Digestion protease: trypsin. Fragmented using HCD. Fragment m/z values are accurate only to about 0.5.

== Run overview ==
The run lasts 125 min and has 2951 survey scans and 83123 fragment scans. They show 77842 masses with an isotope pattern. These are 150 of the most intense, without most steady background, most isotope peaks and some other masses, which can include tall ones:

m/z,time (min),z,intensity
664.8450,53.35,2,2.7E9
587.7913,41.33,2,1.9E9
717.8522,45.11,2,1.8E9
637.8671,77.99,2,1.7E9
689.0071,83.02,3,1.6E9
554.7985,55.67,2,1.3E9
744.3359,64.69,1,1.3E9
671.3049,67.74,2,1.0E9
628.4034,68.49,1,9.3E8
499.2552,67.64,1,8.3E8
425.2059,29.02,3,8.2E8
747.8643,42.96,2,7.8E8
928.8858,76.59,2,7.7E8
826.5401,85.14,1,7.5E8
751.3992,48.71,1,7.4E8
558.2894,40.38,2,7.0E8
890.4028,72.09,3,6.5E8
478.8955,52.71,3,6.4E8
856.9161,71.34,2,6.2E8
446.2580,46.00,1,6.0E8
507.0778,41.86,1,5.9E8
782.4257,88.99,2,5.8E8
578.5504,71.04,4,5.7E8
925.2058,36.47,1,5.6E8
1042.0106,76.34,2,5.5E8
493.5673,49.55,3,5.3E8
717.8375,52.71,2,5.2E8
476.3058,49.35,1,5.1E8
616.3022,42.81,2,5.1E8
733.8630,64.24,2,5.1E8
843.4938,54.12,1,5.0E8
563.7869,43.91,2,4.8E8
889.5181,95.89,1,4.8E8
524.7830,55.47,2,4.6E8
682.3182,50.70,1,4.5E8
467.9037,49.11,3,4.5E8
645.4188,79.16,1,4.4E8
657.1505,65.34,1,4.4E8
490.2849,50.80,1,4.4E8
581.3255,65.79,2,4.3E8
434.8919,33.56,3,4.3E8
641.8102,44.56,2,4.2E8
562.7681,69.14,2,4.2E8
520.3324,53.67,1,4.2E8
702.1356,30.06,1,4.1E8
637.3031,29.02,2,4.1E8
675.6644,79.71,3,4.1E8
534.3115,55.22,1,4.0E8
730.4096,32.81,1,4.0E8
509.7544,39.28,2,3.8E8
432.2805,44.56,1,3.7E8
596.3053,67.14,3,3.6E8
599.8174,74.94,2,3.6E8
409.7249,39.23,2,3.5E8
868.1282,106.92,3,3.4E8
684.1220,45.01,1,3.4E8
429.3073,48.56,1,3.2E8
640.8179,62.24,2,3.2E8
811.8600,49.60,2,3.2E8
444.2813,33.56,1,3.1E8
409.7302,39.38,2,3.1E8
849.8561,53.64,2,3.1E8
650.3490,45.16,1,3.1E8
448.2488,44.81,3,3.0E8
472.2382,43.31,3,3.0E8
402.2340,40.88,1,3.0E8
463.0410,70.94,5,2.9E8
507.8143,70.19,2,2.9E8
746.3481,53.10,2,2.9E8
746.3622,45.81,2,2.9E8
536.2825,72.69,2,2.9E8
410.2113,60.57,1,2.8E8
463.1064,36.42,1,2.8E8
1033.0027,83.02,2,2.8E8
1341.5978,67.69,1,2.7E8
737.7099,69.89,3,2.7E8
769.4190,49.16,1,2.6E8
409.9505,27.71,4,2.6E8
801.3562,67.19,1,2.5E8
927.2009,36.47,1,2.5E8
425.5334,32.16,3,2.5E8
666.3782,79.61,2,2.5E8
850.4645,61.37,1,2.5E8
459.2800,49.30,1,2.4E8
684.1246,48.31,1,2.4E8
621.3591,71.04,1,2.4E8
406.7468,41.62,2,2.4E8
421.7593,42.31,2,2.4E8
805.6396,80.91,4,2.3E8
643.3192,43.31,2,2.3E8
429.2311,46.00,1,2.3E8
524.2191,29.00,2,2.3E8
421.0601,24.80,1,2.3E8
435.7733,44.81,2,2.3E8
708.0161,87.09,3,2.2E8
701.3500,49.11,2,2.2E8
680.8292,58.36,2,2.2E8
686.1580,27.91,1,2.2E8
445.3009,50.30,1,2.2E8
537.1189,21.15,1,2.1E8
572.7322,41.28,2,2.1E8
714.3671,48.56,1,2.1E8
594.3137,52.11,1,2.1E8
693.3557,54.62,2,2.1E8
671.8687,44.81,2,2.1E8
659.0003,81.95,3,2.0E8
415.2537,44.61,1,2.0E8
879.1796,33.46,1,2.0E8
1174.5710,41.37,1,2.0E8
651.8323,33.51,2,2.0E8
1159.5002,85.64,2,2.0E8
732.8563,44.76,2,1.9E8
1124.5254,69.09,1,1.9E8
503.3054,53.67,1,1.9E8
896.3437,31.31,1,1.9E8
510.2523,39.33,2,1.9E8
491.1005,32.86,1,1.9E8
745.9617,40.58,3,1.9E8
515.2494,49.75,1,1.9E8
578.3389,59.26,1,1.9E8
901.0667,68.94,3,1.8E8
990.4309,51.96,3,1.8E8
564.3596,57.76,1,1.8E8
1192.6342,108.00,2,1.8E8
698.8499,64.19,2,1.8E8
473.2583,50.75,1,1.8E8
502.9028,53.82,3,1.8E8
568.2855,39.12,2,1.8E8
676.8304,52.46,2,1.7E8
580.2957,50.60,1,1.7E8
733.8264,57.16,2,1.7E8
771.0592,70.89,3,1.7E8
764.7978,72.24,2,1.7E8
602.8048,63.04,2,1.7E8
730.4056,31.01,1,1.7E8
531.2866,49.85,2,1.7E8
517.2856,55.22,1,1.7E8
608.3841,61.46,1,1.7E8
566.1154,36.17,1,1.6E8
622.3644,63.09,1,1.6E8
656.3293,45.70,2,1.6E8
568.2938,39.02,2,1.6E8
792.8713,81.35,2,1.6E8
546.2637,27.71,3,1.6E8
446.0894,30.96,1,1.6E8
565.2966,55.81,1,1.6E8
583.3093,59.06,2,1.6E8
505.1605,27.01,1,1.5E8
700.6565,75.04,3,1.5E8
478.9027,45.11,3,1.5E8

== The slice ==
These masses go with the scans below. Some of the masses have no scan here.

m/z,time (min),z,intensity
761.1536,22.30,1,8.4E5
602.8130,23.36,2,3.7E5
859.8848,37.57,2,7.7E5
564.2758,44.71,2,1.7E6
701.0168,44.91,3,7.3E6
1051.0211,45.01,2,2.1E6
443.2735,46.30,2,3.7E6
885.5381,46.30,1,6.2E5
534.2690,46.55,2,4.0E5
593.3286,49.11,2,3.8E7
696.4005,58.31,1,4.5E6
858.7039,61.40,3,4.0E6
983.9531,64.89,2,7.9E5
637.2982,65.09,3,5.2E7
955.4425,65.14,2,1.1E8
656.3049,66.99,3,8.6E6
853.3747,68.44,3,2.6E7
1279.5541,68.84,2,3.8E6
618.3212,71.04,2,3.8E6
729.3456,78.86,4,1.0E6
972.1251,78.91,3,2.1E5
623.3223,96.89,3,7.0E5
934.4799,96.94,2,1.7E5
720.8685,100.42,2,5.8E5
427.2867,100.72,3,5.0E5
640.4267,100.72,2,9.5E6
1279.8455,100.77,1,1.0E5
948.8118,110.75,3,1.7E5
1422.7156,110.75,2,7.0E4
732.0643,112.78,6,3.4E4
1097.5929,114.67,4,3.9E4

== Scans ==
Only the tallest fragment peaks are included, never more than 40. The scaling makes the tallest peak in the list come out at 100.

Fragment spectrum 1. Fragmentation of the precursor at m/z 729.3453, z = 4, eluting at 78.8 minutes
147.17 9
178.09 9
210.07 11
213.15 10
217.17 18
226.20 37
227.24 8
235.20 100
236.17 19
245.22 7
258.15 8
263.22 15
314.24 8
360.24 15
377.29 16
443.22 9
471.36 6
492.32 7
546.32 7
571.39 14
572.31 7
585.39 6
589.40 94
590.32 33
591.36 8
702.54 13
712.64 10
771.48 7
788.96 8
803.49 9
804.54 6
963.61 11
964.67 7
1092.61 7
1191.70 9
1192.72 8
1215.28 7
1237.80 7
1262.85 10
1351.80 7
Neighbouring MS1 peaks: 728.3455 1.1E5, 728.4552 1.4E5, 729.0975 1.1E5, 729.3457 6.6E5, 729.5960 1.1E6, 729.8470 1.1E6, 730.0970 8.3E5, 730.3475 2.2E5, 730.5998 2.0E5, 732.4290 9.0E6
Peak identities:
147.17 y1
377.29 y3
492.32 y4
589.40 y5
702.54 y6
803.49 y7
963.61 y8
1191.70 y10
1262.85 y11
263.22 b2
360.24 b3
585.39 b5
258.15 y2-H2O
571.39 y5-H2O
245.22 b2-H2O
471.36 b4-NH3
1351.80 b12-NH3
235.20 a2
590.32 y5 isotope
964.67 y8 isotope
1192.72 y10 isotope
Possible sequences:
* YVPKPFDGESFTFHADIC[Carbamidomethyl]TLPDTEK (confidence 99%)

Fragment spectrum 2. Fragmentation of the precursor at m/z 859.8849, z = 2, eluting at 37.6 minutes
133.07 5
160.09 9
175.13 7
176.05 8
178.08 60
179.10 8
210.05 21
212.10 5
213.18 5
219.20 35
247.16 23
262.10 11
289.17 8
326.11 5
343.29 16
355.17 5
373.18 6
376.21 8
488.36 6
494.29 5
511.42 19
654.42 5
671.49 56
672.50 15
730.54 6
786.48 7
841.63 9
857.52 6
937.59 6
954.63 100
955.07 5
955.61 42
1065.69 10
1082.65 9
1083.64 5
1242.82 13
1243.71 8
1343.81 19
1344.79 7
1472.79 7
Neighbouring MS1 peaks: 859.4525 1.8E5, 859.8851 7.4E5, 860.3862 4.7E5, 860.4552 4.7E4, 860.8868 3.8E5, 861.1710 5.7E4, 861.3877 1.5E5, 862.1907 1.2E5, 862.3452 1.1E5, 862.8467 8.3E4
Peak identities:
175.13 y1
343.29 y3
511.42 y5
671.49 y6
857.52 y8
954.63 y9
1082.65 y10
1242.82 y11
1343.81 y12
1472.79 y13
247.16 b2
376.21 b3
494.29 y5-NH3
654.42 y6-NH3
937.59 y9-NH3
1065.69 y10-NH3
219.20 a2
672.50 y6 isotope
1083.64 y10 isotope
1243.71 y11 isotope
1344.79 y12 isotope
Possible sequences:
* FVETC[Carbamidomethyl]QPADC[Carbamidomethyl]PAPAR (confidence 99%)

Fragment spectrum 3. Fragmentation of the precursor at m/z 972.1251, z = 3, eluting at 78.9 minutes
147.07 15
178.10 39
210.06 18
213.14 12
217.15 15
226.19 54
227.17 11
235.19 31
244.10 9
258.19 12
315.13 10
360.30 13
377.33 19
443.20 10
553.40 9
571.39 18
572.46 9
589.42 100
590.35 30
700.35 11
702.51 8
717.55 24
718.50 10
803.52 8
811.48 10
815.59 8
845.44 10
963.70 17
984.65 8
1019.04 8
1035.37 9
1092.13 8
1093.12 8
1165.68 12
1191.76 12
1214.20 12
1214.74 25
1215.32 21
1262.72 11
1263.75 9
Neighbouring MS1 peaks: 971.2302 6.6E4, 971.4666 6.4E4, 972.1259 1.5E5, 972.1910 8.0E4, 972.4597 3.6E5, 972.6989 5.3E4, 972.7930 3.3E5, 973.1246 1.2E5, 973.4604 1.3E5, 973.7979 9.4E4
Same neutral mass as scan 1, at another charge and at about the same time. The peaks in common include that scan's b3, y3, y5, y6, y7, y8, y10 and y11.
Peak identities:
377.33 y3
589.42 y5
702.51 y6
803.52 y7
963.70 y8
1191.76 y10
1262.72 y11
700.35 y12++
1092.13 y19++
1165.68 y20++
1214.20 y21++
360.30 b3
258.19 y2-H2O
571.39 y5-H2O
815.59 y14-H2O++
235.19 a2
590.35 y5 isotope
1263.75 y11 isotope
Possible sequences:
* YVPKPFDGESFTFHADIC[Carbamidomethyl]TLPDTEK (confidence 99%)

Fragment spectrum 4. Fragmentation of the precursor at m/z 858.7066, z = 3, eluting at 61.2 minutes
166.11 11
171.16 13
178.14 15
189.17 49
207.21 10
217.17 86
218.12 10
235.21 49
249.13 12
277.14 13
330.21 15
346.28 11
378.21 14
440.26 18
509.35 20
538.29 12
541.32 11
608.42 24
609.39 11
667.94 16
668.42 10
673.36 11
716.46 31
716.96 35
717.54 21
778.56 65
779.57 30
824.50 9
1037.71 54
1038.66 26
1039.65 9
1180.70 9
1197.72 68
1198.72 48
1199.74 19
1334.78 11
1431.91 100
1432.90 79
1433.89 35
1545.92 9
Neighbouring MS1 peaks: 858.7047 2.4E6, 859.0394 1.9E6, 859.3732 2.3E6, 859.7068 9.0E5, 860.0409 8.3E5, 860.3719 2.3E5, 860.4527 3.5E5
Peak identities:
346.28 y3
509.35 y4
608.42 y5
778.56 y7
1037.71 y10
1197.72 y11
1334.78 y12
667.94 y12++
1431.91 y13
716.46 y13++
217.17 b2
330.21 b3
189.17 a2
609.39 y5 isotope
779.57 y7 isotope
1038.66 y10 isotope
1198.72 y11 isotope
1432.90 y13 isotope
Possible sequences:
* SEIC[Carbamidomethyl]TM[Oxidation]EYLPHC[Carbamidomethyl]GSDGIVYGNR (confidence 45%)
* SEIC[Carbamidomethyl]TM[Oxidation]EYIPHC[Carbamidomethyl]GSDGIVYGNR (confidence 45%)

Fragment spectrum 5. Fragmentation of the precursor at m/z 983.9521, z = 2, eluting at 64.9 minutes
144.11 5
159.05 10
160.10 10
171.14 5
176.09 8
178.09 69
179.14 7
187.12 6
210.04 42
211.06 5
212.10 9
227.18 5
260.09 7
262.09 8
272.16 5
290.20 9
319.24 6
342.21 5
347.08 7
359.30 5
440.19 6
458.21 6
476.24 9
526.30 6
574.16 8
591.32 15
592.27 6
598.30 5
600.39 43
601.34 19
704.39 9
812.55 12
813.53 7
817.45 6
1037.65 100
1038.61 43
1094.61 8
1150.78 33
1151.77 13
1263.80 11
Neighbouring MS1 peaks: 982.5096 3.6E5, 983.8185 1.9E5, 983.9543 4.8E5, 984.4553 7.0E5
Peak identities:
272.16 y2
600.39 y5
812.55 y7
1037.65 y9
1150.78 y10
1263.80 y11
476.24 b3
591.32 b4
704.39 b5
817.45 b6
458.21 b3-H2O
319.24 a2
592.27 b4 isotope
601.34 y5 isotope
813.53 y7 isotope
1038.61 y9 isotope
1151.77 y10 isotope
Possible sequences:
* C[Carbamidomethyl]E[Carbamidomethyl]EDLLLPQPDC[Carbamidomethyl]PAPR (confidence 35%)
* C[Carbamidomethyl]EE[Carbamidomethyl]DLLLPQPDC[Carbamidomethyl]PAPR (confidence 20%)
* [Carbamidomethyl]-C[Carbamidomethyl]EEDLLLPQPDC[Carbamidomethyl]PAPR (confidence 15%)

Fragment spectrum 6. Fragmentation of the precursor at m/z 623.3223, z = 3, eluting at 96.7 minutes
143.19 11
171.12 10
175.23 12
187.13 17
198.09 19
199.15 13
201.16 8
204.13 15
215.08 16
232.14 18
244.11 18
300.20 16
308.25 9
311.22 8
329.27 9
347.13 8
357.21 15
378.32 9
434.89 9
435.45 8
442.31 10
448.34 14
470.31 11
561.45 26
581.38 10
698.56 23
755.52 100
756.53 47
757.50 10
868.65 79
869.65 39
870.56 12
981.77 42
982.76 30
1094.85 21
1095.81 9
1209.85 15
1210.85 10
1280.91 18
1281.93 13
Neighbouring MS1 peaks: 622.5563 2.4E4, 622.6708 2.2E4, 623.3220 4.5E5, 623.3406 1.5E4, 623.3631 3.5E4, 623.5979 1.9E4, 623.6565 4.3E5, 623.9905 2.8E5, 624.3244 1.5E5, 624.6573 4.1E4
Peak identities:
175.23 y1
448.34 y3
561.45 y4
698.56 y5
755.52 y6
378.32 y6++
868.65 y7
434.89 y7++
981.77 y8
1094.85 y9
1209.85 y10
1280.91 y11
232.14 b2
756.53 y6 isotope
869.65 y7 isotope
982.76 y8 isotope
1095.81 y9 isotope
1210.85 y10 isotope
1281.93 y11 isotope
Possible sequences:
* AC[Carbamidomethyl]GEGLADLIIGHLC[Carbamidomethyl]IR (confidence 99%)

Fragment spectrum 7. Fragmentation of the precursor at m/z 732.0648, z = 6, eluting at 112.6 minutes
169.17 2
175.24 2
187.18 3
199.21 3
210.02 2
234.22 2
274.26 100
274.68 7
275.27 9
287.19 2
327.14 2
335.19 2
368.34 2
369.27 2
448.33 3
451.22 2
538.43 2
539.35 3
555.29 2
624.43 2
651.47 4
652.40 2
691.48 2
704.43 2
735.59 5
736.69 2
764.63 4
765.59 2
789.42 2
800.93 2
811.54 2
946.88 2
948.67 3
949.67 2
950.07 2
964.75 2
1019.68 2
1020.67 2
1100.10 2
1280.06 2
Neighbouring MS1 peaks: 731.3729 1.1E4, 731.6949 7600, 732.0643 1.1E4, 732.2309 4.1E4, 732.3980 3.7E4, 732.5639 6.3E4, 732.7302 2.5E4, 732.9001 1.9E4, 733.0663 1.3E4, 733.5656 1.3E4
Peak identities:
448.33 y4
274.26 y5++
735.59 y7
948.67 y9
651.47 b6
764.63 b7
539.35 b10++
199.21 a2
652.40 b6 isotope
736.69 y7 isotope
765.59 b7 isotope
949.67 y9 isotope
Possible sequences:
* LLSHSLLVTLAC[Carbamidomethyl]H[Carbamidomethyl]LPNDFTPAVHASLDKFLANVSTVLTSK (confidence 15%)
* LLSHSLLVTLAC[Carbamidomethyl]HLPNDFTPAVH[Carbamidomethyl]ASLDKFLANVSTVLTSK (confidence 15%)

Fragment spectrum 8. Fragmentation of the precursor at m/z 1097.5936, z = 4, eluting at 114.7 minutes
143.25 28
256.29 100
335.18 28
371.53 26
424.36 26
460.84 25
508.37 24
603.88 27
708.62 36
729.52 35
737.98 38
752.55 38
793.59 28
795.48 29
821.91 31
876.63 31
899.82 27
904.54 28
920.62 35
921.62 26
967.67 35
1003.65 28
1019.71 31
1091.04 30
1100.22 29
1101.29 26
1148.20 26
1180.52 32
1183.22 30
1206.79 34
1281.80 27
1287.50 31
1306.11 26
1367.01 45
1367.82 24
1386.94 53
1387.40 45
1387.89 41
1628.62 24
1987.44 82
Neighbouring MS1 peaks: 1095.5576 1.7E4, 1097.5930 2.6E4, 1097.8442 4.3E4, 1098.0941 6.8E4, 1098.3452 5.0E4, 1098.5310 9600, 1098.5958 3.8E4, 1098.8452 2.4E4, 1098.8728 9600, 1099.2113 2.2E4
Peak identities:
335.18 y3
1019.71 y10
1386.94 y26++
371.53 b3
508.37 b4
708.62 b6
821.91 b7
920.62 b8
460.84 b8++
1628.62 b29++
1091.04 y21-H2O++
1003.65 b9-H2O
143.25 a1
256.29 a2
793.59 a7
921.62 b8 isotope
Possible sequences:
* [Carbamidomethyl]-LLSHSLLVTLAC[Carbamidomethyl]HLPNDFTPAVHASLDKFLANVSTVLTSK (confidence 25%)
* LLSH[Carbamidomethyl]SLLVTLAC[Carbamidomethyl]HLPNDFTPAVHASLDKFLANVSTVLTSK (confidence 15%)

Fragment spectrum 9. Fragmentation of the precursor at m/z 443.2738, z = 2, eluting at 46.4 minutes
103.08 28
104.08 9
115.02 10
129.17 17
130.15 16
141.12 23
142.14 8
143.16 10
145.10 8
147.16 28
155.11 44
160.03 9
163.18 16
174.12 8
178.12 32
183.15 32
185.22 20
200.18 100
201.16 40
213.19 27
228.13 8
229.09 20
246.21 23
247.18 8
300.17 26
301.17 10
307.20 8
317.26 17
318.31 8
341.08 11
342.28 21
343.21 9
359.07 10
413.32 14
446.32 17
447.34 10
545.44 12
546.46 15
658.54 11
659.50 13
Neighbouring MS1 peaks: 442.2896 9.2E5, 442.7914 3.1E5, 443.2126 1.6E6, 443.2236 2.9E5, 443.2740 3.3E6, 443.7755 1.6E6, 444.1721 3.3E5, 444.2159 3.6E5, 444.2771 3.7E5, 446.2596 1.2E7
Peak identities:
147.16 y1
246.21 y2
317.26 y3
446.32 y4
545.44 y5
658.54 y6
228.13 b2
129.17 y1-H2O
200.18 a2
Possible sequences:
* NIIVEAVK (confidence 99%)

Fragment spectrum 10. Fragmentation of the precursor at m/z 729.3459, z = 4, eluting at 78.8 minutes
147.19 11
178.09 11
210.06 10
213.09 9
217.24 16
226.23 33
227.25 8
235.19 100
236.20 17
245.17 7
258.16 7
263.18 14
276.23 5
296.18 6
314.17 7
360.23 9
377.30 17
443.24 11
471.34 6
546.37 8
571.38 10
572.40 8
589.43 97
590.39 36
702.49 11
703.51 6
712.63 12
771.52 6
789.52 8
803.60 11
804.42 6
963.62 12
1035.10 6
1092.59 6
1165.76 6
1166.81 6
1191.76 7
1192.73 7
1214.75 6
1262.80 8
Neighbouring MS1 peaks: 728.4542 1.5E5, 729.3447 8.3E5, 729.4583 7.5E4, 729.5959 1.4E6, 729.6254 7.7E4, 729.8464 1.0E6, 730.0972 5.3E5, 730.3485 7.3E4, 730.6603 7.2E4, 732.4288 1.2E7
The same neutral mass as scan 3, in a different charge state and at about the same time. Shared peaks include scan 3's y3, y5, y6, y7, y8, y10, y11 and y20++.
Peak identities:
147.19 y1
276.23 y2
377.30 y3
589.43 y5
702.49 y6
803.60 y7
963.62 y8
1191.76 y10
1262.80 y11
1165.76 y20++
263.18 b2
360.23 b3
258.16 y2-H2O
571.38 y5-H2O
471.34 b4-NH3
235.19 a2
590.39 y5 isotope
703.51 y6 isotope
804.42 y7 isotope
1192.73 y10 isotope
Possible sequences:
* YVPKPFDGESFTFHADIC[Carbamidomethyl]TLPDTEK (confidence 99%)

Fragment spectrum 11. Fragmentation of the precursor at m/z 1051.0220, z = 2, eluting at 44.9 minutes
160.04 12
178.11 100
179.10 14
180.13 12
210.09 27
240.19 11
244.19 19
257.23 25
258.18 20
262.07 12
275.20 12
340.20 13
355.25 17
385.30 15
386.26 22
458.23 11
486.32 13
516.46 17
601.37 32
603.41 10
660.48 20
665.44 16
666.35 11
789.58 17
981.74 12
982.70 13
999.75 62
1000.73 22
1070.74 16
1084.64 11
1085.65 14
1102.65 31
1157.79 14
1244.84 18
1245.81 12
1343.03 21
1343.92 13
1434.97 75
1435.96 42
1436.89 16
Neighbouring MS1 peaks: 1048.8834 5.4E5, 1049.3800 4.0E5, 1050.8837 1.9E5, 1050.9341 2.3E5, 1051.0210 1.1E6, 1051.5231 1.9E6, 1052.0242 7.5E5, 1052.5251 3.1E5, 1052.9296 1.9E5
Peak identities:
275.20 y2
516.46 y4
603.41 y5
660.48 y6
789.58 y7
999.75 y9
1070.74 y10
1157.79 y11
1244.84 y12
244.19 b2
486.32 b4
601.37 b5
1102.65 b10
257.23 y2-H2O
385.30 y3-H2O
386.26 y3-NH3
981.74 y9-H2O
982.70 y9-NH3
355.25 b3-H2O
1084.64 b10-H2O
1085.65 b10-NH3
1000.73 y9 isotope
1245.81 y12 isotope
Possible sequences:
* KDEIDQQSSAPLEGSLQQK (confidence 99%)

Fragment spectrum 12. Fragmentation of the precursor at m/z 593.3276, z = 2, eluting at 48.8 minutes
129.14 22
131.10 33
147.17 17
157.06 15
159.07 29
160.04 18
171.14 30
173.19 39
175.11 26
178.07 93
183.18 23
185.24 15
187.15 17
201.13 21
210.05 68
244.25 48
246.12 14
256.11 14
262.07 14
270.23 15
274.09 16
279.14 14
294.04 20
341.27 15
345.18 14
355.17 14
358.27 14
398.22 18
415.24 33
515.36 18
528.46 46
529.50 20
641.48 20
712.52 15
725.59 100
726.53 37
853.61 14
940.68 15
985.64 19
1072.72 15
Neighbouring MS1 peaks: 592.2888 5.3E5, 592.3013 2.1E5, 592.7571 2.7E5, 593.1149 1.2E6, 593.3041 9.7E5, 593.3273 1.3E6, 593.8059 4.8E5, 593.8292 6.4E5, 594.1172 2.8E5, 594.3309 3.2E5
Peak identities:
147.17 y1
244.25 y2
358.27 y3
415.24 y4
528.46 y5
641.48 y6
712.52 y7
985.64 y10
1072.72 y11
201.13 b2
129.14 y1-H2O
398.22 y4-NH3
183.18 b2-H2O
270.23 b3-H2O
173.19 a2
341.27 b4-H2O or y3-NH3
529.50 y5 isotope
Possible sequences:
* LSSADAILGNPK (confidence 99%)

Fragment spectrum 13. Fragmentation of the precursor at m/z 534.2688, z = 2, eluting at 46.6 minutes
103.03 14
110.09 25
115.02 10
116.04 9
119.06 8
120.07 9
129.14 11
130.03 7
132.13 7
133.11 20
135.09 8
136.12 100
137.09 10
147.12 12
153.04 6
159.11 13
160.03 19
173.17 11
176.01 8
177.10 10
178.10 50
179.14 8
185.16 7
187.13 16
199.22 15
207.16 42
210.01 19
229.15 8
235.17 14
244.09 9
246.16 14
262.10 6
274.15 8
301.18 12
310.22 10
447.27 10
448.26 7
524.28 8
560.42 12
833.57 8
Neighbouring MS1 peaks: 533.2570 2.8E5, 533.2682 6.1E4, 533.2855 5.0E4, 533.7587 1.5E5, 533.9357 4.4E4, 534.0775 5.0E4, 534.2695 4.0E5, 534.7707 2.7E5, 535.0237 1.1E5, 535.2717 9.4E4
Peak identities:
147.12 y1
310.22 y2
447.27 y3
560.42 y4
833.57 y6
235.17 b2
129.14 y1-H2O
207.16 a2
110.09 imm H
159.11 imm W
Possible sequences:
* YASWIHYK (confidence 99%)

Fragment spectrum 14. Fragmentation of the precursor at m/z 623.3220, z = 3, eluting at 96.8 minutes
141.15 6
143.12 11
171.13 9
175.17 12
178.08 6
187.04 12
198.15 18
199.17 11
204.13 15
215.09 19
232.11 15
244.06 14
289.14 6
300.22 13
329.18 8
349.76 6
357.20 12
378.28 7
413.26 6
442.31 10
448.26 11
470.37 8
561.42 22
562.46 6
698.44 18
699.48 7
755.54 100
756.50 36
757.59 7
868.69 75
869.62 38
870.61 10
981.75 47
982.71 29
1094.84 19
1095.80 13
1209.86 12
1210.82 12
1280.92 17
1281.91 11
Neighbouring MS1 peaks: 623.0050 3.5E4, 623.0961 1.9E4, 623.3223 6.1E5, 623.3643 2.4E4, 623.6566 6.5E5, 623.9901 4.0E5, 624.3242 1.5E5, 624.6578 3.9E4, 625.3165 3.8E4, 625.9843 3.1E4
The same precursor as scan 6 and at about the same time. Shared peaks include scan 6's y5, y6, y6++, y7, y8, y9, y10 and y11.
Peak identities:
175.17 y1
448.26 y3
561.42 y4
698.44 y5
349.76 y5++
755.54 y6
378.28 y6++
868.69 y7
981.75 y8
1094.84 y9
1209.86 y10
1280.92 y11
232.11 b2
289.14 b3
204.13 a2
562.46 y4 isotope
699.48 y5 isotope
756.50 y6 isotope
869.62 y7 isotope
982.71 y8 isotope
1095.80 y9 isotope
1281.91 y11 isotope
Possible sequences:
* AC[Carbamidomethyl]GEGLADLIIGHLC[Carbamidomethyl]IR (confidence 99%)

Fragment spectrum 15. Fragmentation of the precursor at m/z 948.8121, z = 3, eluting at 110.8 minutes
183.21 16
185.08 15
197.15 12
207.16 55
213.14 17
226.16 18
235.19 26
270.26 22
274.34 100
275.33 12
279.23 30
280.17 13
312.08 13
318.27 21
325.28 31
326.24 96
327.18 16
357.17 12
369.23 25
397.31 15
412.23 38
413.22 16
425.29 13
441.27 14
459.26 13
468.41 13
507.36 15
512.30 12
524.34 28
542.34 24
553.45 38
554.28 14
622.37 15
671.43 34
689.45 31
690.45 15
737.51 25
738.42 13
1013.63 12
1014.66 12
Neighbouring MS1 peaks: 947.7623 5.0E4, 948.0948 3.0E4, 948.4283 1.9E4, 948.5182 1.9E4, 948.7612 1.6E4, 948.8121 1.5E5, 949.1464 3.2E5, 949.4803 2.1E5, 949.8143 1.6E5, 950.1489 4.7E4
Peak identities:
279.23 y2
213.14 b2
312.08 b3
441.27 b4
542.34 b5
689.45 b6
1013.63 b9
524.34 b5-H2O
671.43 b6-H2O
185.08 a2
690.45 b6 isotope
Possible sequences:
* DPVETFPVQLDLTTSPQGEPLDVSFL (confidence 90%)

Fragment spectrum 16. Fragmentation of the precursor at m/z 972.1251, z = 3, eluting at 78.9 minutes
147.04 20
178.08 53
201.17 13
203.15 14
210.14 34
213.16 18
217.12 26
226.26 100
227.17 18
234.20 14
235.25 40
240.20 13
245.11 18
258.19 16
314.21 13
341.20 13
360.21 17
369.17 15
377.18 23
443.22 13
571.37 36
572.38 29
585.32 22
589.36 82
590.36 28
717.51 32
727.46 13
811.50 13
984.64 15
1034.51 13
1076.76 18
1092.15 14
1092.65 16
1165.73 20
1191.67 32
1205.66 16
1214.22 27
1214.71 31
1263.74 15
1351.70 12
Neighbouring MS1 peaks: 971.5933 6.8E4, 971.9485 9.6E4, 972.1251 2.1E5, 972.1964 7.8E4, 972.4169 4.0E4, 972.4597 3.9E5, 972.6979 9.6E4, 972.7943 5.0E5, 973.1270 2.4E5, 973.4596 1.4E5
Same precursor as scan 3 and at about the same time. The peaks in common include that scan's b3, y3, y5, y10, y19++, y20++ and y21++.
Peak identities:
147.04 y1
377.18 y3
589.36 y5
1076.76 y9
1191.67 y10
1034.51 y18++
1092.15 y19++
1165.73 y20++
1214.22 y21++
360.21 b3
585.32 b5
258.19 y2-H2O
571.37 y5-H2O
235.25 a2
245.11 b2-H2O or b4++
590.36 y5 isotope
Possible sequences:
* YVPKPFDGESFTFHADIC[Carbamidomethyl]TLPDTEK (confidence 90%)

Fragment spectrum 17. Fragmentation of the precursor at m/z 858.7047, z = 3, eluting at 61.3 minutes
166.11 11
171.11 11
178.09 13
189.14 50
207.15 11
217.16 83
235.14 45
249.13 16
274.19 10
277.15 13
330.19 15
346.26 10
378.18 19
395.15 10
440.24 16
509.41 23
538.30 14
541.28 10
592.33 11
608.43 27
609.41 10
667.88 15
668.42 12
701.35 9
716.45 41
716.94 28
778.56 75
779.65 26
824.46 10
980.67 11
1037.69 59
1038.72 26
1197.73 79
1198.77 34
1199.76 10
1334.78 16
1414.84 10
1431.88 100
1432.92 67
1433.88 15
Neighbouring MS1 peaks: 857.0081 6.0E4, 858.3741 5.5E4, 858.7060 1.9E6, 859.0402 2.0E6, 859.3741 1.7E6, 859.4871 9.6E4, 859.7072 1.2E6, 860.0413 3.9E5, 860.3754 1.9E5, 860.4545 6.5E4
Peak identities:
346.26 y3
509.41 y4
608.43 y5
778.56 y7
980.67 y9
1037.69 y10
1197.73 y11
1334.78 y12
667.88 y12++
1431.88 y13
716.45 y13++
217.16 b2
330.19 b3
189.14 a2
609.41 y5 isotope
779.65 y7 isotope
1038.72 y10 isotope
1198.77 y11 isotope
1432.92 y13 isotope
Possible sequences:
* SEIC[Carbamidomethyl]TM[Oxidation]EYLPHC[Carbamidomethyl]GSDGIVYGNR (confidence 50%)
* SEIC[Carbamidomethyl]TM[Oxidation]EYIPHC[Carbamidomethyl]GSDGIVYGNR (confidence 50%)

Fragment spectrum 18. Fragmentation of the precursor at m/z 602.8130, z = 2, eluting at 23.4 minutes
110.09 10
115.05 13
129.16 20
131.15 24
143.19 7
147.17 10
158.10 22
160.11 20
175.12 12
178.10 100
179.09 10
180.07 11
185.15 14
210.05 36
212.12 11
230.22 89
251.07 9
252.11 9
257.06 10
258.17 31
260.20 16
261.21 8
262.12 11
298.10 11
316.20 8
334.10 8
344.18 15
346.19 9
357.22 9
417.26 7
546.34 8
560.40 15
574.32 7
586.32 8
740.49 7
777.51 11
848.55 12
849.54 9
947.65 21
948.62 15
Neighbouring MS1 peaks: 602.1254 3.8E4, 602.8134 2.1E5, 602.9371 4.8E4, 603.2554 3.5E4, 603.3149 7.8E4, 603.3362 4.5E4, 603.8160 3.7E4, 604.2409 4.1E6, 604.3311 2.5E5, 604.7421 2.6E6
Peak identities:
147.17 y1
346.19 y3
417.26 y4
546.34 y5
777.51 y8
848.55 y9
947.65 y10
258.17 b2
357.22 b3
129.16 y1-H2O
131.15 a1
230.22 a2
948.62 y10 isotope
Possible sequences:
* [Carbamidomethyl]-TVVAGSSEAAQK (confidence 60%)

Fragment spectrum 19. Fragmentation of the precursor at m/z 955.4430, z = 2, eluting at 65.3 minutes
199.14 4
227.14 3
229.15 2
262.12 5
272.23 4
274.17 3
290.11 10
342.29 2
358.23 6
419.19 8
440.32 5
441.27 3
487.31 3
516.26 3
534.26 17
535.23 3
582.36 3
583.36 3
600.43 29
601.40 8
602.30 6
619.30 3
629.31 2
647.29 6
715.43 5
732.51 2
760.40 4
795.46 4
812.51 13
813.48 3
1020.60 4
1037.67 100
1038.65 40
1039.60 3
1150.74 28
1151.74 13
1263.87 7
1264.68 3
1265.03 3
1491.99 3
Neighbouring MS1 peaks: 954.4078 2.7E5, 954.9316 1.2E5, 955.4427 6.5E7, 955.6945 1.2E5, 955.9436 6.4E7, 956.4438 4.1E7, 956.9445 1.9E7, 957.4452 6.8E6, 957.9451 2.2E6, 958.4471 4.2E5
Peak identities:
440.32 y4
600.43 y5
715.43 y6
812.51 y7
1037.67 y9
1150.74 y10
1263.87 y11
1491.99 y13
290.11 b2
419.19 b3
534.26 b4
647.29 b5
760.40 b6
582.36 y5-H2O
583.36 y5-NH3
795.46 y7-NH3
1020.60 y9-NH3
516.26 b4-H2O
629.31 b5-H2O
262.12 a2
619.30 a5
732.51 a6
535.23 b4 isotope
601.40 y5 isotope
813.48 y7 isotope
1038.65 y9 isotope
1151.74 y10 isotope
1264.68 y11 isotope
Possible sequences:
* C[Carbamidomethyl]EEDLLLPQPDC[Carbamidomethyl]PAPR (confidence 99%)

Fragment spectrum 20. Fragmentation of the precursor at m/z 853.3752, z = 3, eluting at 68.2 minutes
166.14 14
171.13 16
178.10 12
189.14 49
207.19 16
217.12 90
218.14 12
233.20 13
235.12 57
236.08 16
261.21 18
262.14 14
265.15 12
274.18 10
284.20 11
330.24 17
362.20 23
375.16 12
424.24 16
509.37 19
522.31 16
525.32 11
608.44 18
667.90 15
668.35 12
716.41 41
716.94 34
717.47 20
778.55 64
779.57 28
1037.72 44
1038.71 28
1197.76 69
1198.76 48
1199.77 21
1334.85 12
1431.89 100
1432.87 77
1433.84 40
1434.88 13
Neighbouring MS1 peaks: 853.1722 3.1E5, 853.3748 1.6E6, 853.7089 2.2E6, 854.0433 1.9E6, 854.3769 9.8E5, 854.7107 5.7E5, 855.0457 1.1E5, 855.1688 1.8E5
Peak identities:
509.37 y4
608.44 y5
778.55 y7
1037.72 y10
1197.76 y11
1334.85 y12
667.90 y12++
1431.89 y13
716.41 y13++
217.12 b2
330.24 b3
189.14 a2
779.57 y7 isotope
1038.71 y10 isotope
1198.76 y11 isotope
1432.87 y13 isotope
Possible sequences:
* SEIC[Carbamidomethyl]TMEYLPHC[Carbamidomethyl]GSDGIVYGNR (confidence 45%)
* SEIC[Carbamidomethyl]TMEYIPHC[Carbamidomethyl]GSDGIVYGNR (confidence 45%)

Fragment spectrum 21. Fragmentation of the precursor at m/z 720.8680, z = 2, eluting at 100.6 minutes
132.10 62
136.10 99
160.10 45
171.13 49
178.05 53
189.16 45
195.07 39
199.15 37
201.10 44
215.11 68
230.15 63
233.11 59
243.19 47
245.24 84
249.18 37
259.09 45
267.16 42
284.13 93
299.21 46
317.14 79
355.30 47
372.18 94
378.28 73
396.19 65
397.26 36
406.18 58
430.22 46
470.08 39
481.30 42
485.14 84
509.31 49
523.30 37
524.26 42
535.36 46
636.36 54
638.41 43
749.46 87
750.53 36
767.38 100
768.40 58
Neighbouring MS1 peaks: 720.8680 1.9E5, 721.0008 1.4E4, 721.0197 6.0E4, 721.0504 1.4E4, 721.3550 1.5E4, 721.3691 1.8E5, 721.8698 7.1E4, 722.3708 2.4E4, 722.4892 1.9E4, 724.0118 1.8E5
Peak identities:
132.10 y1
245.24 y2
233.11 b2
396.19 b3
509.31 b4
638.41 b5
767.38 b6
355.30 y3-H2O
215.11 b2-H2O
136.10 imm Y
768.40 b6 isotope
Possible sequences:
* MTYIEEISTQIL (confidence 99%)

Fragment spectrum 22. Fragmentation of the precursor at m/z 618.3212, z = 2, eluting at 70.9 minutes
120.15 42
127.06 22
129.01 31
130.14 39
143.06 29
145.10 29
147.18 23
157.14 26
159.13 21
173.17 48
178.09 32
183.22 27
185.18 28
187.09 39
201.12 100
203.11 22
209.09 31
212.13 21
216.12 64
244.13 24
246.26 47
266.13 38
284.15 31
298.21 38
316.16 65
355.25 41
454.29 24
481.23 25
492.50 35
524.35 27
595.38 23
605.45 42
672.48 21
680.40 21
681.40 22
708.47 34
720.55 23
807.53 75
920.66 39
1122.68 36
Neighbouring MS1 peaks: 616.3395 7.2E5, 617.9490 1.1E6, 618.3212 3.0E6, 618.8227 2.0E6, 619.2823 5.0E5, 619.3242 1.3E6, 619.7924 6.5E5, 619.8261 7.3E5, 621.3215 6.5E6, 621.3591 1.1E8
Peak identities:
147.18 y1
284.15 y2
355.25 y3
492.50 y4
605.45 y5
720.55 y6
807.53 y7
920.66 y8
1122.68 y10
201.12 b2
316.16 b3
266.13 y2-H2O
183.22 b2-H2O
298.21 b3-H2O
173.17 a2
Possible sequences:
* LSDLSDLHAHK (confidence 99%)

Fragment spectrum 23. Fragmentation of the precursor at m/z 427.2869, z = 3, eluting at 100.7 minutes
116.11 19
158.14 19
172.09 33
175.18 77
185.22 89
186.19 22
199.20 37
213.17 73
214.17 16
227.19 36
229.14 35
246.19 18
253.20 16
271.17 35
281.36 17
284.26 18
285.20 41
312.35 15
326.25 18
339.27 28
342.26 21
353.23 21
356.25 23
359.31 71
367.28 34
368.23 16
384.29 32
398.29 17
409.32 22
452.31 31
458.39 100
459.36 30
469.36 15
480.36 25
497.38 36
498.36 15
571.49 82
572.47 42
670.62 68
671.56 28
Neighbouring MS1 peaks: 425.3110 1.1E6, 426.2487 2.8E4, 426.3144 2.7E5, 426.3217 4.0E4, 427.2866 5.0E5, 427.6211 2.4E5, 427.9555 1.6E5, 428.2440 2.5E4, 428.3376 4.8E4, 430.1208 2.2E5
Peak identities:
175.18 y1
246.19 y2
359.31 y3
458.39 y4
571.49 y5
670.62 y6
227.19 b2
284.26 b3
398.29 b4
497.38 b5
158.14 y1-NH3
342.26 y3-NH3
480.36 b5-NH3
199.20 a2
469.36 a5
459.36 y4 isotope
498.36 b5 isotope
671.56 y6 isotope
Possible sequences:
* LLGNVLVIVLAR (confidence 99%)

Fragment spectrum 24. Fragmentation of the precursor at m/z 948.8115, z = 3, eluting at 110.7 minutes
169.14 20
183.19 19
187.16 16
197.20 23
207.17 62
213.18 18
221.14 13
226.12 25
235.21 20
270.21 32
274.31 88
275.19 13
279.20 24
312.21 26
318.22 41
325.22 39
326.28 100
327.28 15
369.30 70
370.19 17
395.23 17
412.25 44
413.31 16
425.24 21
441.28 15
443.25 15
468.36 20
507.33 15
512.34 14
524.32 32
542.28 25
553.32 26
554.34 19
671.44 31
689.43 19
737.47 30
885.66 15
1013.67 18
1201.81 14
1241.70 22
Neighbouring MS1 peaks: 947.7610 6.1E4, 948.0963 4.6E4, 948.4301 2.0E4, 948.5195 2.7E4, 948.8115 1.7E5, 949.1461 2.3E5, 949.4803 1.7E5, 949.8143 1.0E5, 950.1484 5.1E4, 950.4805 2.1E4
The same precursor as scan 15 and at about the same time. Recurring here: scan 15's b2, b3, b4, b5, b6, b9 and y2.
Peak identities:
279.20 y2
213.18 b2
312.21 b3
441.28 b4
221.14 b4++
542.28 b5
689.43 b6
443.25 b8++
1013.67 b9
507.33 b9++
1241.70 b11
524.32 b5-H2O
671.44 b6-H2O
Possible sequences:
* DPVETFPVQLDLTTSPQGEPLDVSFL (confidence 90%)

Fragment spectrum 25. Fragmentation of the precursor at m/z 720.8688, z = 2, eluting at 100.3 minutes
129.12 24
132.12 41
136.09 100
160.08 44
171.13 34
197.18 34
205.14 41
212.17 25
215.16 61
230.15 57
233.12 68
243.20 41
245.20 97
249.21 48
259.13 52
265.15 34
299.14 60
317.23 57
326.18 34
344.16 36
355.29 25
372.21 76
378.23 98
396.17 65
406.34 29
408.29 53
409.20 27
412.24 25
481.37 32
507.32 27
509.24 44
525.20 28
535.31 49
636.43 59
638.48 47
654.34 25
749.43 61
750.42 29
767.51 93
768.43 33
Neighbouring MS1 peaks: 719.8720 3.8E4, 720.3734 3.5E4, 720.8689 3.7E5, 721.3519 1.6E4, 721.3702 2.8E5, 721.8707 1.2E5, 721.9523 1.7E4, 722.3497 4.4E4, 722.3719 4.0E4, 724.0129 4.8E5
The same precursor as scan 21 and at about the same time. Recurring here: that scan's b2, b3, b4, y1 and y2.
Peak identities:
132.12 y1
245.20 y2
233.12 b2
396.17 b3
509.24 b4
355.29 y3-H2O
205.14 a2
136.09 imm Y
Possible sequences:
* MTYIEEISTQIL (confidence 99%)

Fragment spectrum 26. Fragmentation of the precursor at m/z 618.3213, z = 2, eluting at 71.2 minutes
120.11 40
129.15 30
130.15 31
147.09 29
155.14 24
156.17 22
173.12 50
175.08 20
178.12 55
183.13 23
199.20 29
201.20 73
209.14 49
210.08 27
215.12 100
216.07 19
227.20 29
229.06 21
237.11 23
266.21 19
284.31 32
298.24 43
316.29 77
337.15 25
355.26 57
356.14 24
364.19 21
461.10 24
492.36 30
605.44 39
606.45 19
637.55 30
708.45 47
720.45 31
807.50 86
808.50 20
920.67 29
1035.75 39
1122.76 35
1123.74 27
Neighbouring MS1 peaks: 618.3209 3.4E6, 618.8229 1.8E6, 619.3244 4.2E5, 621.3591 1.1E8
Same precursor as scan 22 and at about the same time. Shared peaks include that scan's y2, y3, y4, y5, y6, y7, y8 and y10.
Peak identities:
147.09 y1
284.31 y2
355.26 y3
492.36 y4
605.44 y5
720.45 y6
807.50 y7
920.67 y8
461.10 y8++
1035.75 y9
1122.76 y10
201.20 b2
316.29 b3
129.15 y1-H2O
130.15 y1-NH3
266.21 y2-H2O
183.13 b2-H2O
298.24 b3-H2O
173.12 a2
606.45 y5 isotope
808.50 y7 isotope
1123.74 y10 isotope
Possible sequences:
* LSDLSDLHAHK (confidence 99%)

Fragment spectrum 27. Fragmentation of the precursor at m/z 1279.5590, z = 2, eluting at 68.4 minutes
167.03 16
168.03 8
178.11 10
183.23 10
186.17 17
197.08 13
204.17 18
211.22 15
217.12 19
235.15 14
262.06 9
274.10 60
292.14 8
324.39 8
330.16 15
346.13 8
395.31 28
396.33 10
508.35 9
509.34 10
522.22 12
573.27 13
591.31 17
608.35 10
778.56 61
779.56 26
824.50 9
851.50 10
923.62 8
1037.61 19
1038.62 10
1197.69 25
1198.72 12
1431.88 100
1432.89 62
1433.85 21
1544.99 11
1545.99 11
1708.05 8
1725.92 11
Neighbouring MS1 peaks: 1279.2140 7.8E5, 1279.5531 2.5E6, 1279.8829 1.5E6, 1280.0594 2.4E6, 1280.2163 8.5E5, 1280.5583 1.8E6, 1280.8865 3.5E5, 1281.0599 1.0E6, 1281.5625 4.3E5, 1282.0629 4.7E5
Peak identities:
346.13 y3
509.34 y4
608.35 y5
778.56 y7
1037.61 y10
1197.69 y11
1431.88 y13
1544.99 y14
1708.05 y15
217.12 b2
330.16 b3
591.31 b5
851.50 b7
573.27 b5-H2O
779.56 y7 isotope
1038.62 y10 isotope
1198.72 y11 isotope
1432.89 y13 isotope
1545.99 y14 isotope
Possible sequences:
* SEIC[Carbamidomethyl]TMEYLPHC[Carbamidomethyl]GSDGIVYGNR (confidence 50%)
* SEIC[Carbamidomethyl]TMEYIPHC[Carbamidomethyl]GSDGIVYGNR (confidence 50%)

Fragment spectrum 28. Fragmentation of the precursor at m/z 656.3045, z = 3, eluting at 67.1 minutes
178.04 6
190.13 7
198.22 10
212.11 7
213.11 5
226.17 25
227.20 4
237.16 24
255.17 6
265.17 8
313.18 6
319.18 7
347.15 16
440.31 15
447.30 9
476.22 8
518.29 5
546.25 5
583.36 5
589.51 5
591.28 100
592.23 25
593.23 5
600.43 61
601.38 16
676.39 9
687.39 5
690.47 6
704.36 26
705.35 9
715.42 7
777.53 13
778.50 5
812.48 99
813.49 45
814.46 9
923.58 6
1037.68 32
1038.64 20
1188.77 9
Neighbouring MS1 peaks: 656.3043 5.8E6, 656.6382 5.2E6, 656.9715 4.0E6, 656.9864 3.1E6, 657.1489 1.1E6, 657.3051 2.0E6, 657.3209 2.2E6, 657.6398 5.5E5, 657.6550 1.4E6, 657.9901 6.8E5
Against scan 19, this peptide measures about 57.02 Da heavier. Recurring here: that scan's y4, y5, y6, y7 and y9. Shifted by that mass: scan 19's b2 to 347.15, b3 to 476.22, b4 to 591.28, b5 to 704.36.
Peak identities:
440.31 y4
600.43 y5
715.42 y6
812.48 y7
1037.68 y9
347.15 b2
476.22 b3
591.28 b4
704.36 b5
255.17 y2-NH3
583.36 y5-NH3
923.58 y8-NH3
190.13 a1
319.18 a2
676.39 a5
592.23 b4 isotope
601.38 y5 isotope
705.35 b5 isotope
813.49 y7 isotope
1038.64 y9 isotope
Possible sequences:
* [Carbamidomethyl]-C[Carbamidomethyl]EEDLLLPQPDC[Carbamidomethyl]PAPR (confidence 70%)

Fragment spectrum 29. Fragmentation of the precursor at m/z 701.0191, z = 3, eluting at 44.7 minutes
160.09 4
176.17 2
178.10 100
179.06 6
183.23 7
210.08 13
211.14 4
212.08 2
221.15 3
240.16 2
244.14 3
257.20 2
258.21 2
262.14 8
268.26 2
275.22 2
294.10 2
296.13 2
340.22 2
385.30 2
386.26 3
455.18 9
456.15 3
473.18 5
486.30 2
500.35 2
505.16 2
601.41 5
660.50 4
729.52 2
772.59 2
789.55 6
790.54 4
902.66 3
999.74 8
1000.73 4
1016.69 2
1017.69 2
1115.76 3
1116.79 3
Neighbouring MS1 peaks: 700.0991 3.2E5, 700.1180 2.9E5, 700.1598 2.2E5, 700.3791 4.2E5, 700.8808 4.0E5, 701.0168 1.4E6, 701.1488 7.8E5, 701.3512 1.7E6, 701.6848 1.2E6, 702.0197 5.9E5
Same neutral mass as scan 11, in a different charge state and at about the same time. The peaks in common include scan 11's b4, b5, y2, y6, y7 and y9.
Peak identities:
275.22 y2
660.50 y6
789.55 y7
902.66 y8
999.74 y9
486.30 b4
601.41 b5
729.52 b6
257.20 y2-H2O
385.30 y3-H2O
772.59 y7-NH3
178.10 b3-H2O++
790.54 y7 isotope
1000.73 y9 isotope
Possible sequences:
* KDEIDQQSSAPLEGSLQQK (confidence 99%)

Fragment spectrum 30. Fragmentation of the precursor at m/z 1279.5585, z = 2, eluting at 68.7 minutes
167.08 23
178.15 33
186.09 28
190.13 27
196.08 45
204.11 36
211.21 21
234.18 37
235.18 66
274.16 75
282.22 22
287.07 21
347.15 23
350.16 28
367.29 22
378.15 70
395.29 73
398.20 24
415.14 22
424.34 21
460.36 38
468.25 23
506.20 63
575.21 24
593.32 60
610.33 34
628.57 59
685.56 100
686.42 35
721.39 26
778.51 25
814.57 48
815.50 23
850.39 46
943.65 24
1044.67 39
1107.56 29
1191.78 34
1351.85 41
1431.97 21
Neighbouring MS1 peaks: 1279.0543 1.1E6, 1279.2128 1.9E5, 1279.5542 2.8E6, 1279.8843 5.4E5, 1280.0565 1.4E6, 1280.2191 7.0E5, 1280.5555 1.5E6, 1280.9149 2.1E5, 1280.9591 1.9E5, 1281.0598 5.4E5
Peak identities:
721.39 y6
778.51 y7
Possible sequences:
* SEIC[Carbamidomethyl]TMEYLPHC[Carbamidomethyl]GSDGIVYGNR (confidence 25%)
* SEIC[Carbamidomethyl]TMEYIPHC[Carbamidomethyl]GSDGIVYGNR (confidence 25%)

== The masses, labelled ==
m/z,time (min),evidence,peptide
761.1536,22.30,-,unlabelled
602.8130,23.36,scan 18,[Carbamidomethyl]-TVVAGSSEAAQK (uncertain)
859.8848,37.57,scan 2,FVETC[Carbamidomethyl]QPADC[Carbamidomethyl]PAPAR
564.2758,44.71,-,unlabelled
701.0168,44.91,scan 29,KDEIDQQSSAPLEGSLQQK
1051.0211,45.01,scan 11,KDEIDQQSSAPLEGSLQQK
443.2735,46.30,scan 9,NIIVEAVK
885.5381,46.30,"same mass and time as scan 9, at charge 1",NIIVEAVK
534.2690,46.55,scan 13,YASWIHYK
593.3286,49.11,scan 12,LSSADAILGNPK
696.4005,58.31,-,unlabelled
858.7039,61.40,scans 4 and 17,SEIC[Carbamidomethyl]TM[Oxidation]EYLPHC[Carbamidomethyl]GSDGIVYGNR (I or L uncertain)
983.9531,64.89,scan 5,C[Carbamidomethyl]E[Carbamidomethyl]EDLLLPQPDC[Carbamidomethyl]PAPR (only a guess)
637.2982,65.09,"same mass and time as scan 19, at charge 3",C[Carbamidomethyl]EEDLLLPQPDC[Carbamidomethyl]PAPR
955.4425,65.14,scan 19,C[Carbamidomethyl]EEDLLLPQPDC[Carbamidomethyl]PAPR
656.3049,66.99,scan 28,[Carbamidomethyl]-C[Carbamidomethyl]EEDLLLPQPDC[Carbamidomethyl]PAPR (uncertain)
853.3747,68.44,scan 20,SEIC[Carbamidomethyl]TMEYLPHC[Carbamidomethyl]GSDGIVYGNR (I or L uncertain)
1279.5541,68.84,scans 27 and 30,SEIC[Carbamidomethyl]TMEYLPHC[Carbamidomethyl]GSDGIVYGNR (I or L uncertain)
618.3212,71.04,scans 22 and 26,LSDLSDLHAHK
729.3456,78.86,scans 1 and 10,YVPKPFDGESFTFHADIC[Carbamidomethyl]TLPDTEK
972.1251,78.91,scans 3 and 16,YVPKPFDGESFTFHADIC[Carbamidomethyl]TLPDTEK
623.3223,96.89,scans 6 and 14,AC[Carbamidomethyl]GEGLADLIIGHLC[Carbamidomethyl]IR
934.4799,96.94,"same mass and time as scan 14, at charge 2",AC[Carbamidomethyl]GEGLADLIIGHLC[Carbamidomethyl]IR
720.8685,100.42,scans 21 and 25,MTYIEEISTQIL
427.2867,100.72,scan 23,LLGNVLVIVLAR
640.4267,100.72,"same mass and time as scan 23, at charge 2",LLGNVLVIVLAR
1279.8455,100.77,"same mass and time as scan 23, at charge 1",LLGNVLVIVLAR
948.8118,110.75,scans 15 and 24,DPVETFPVQLDLTTSPQGEPLDVSFL
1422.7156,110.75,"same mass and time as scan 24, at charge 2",DPVETFPVQLDLTTSPQGEPLDVSFL
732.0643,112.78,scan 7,LLSHSLLVTLAC[Carbamidomethyl]H[Carbamidomethyl]LPNDFTPAVHASLDKFLANVSTVLTSK (only a guess)
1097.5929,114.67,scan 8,[Carbamidomethyl]-LLSHSLLVTLAC[Carbamidomethyl]HLPNDFTPAVHASLDKFLANVSTVLTSK (only a guess)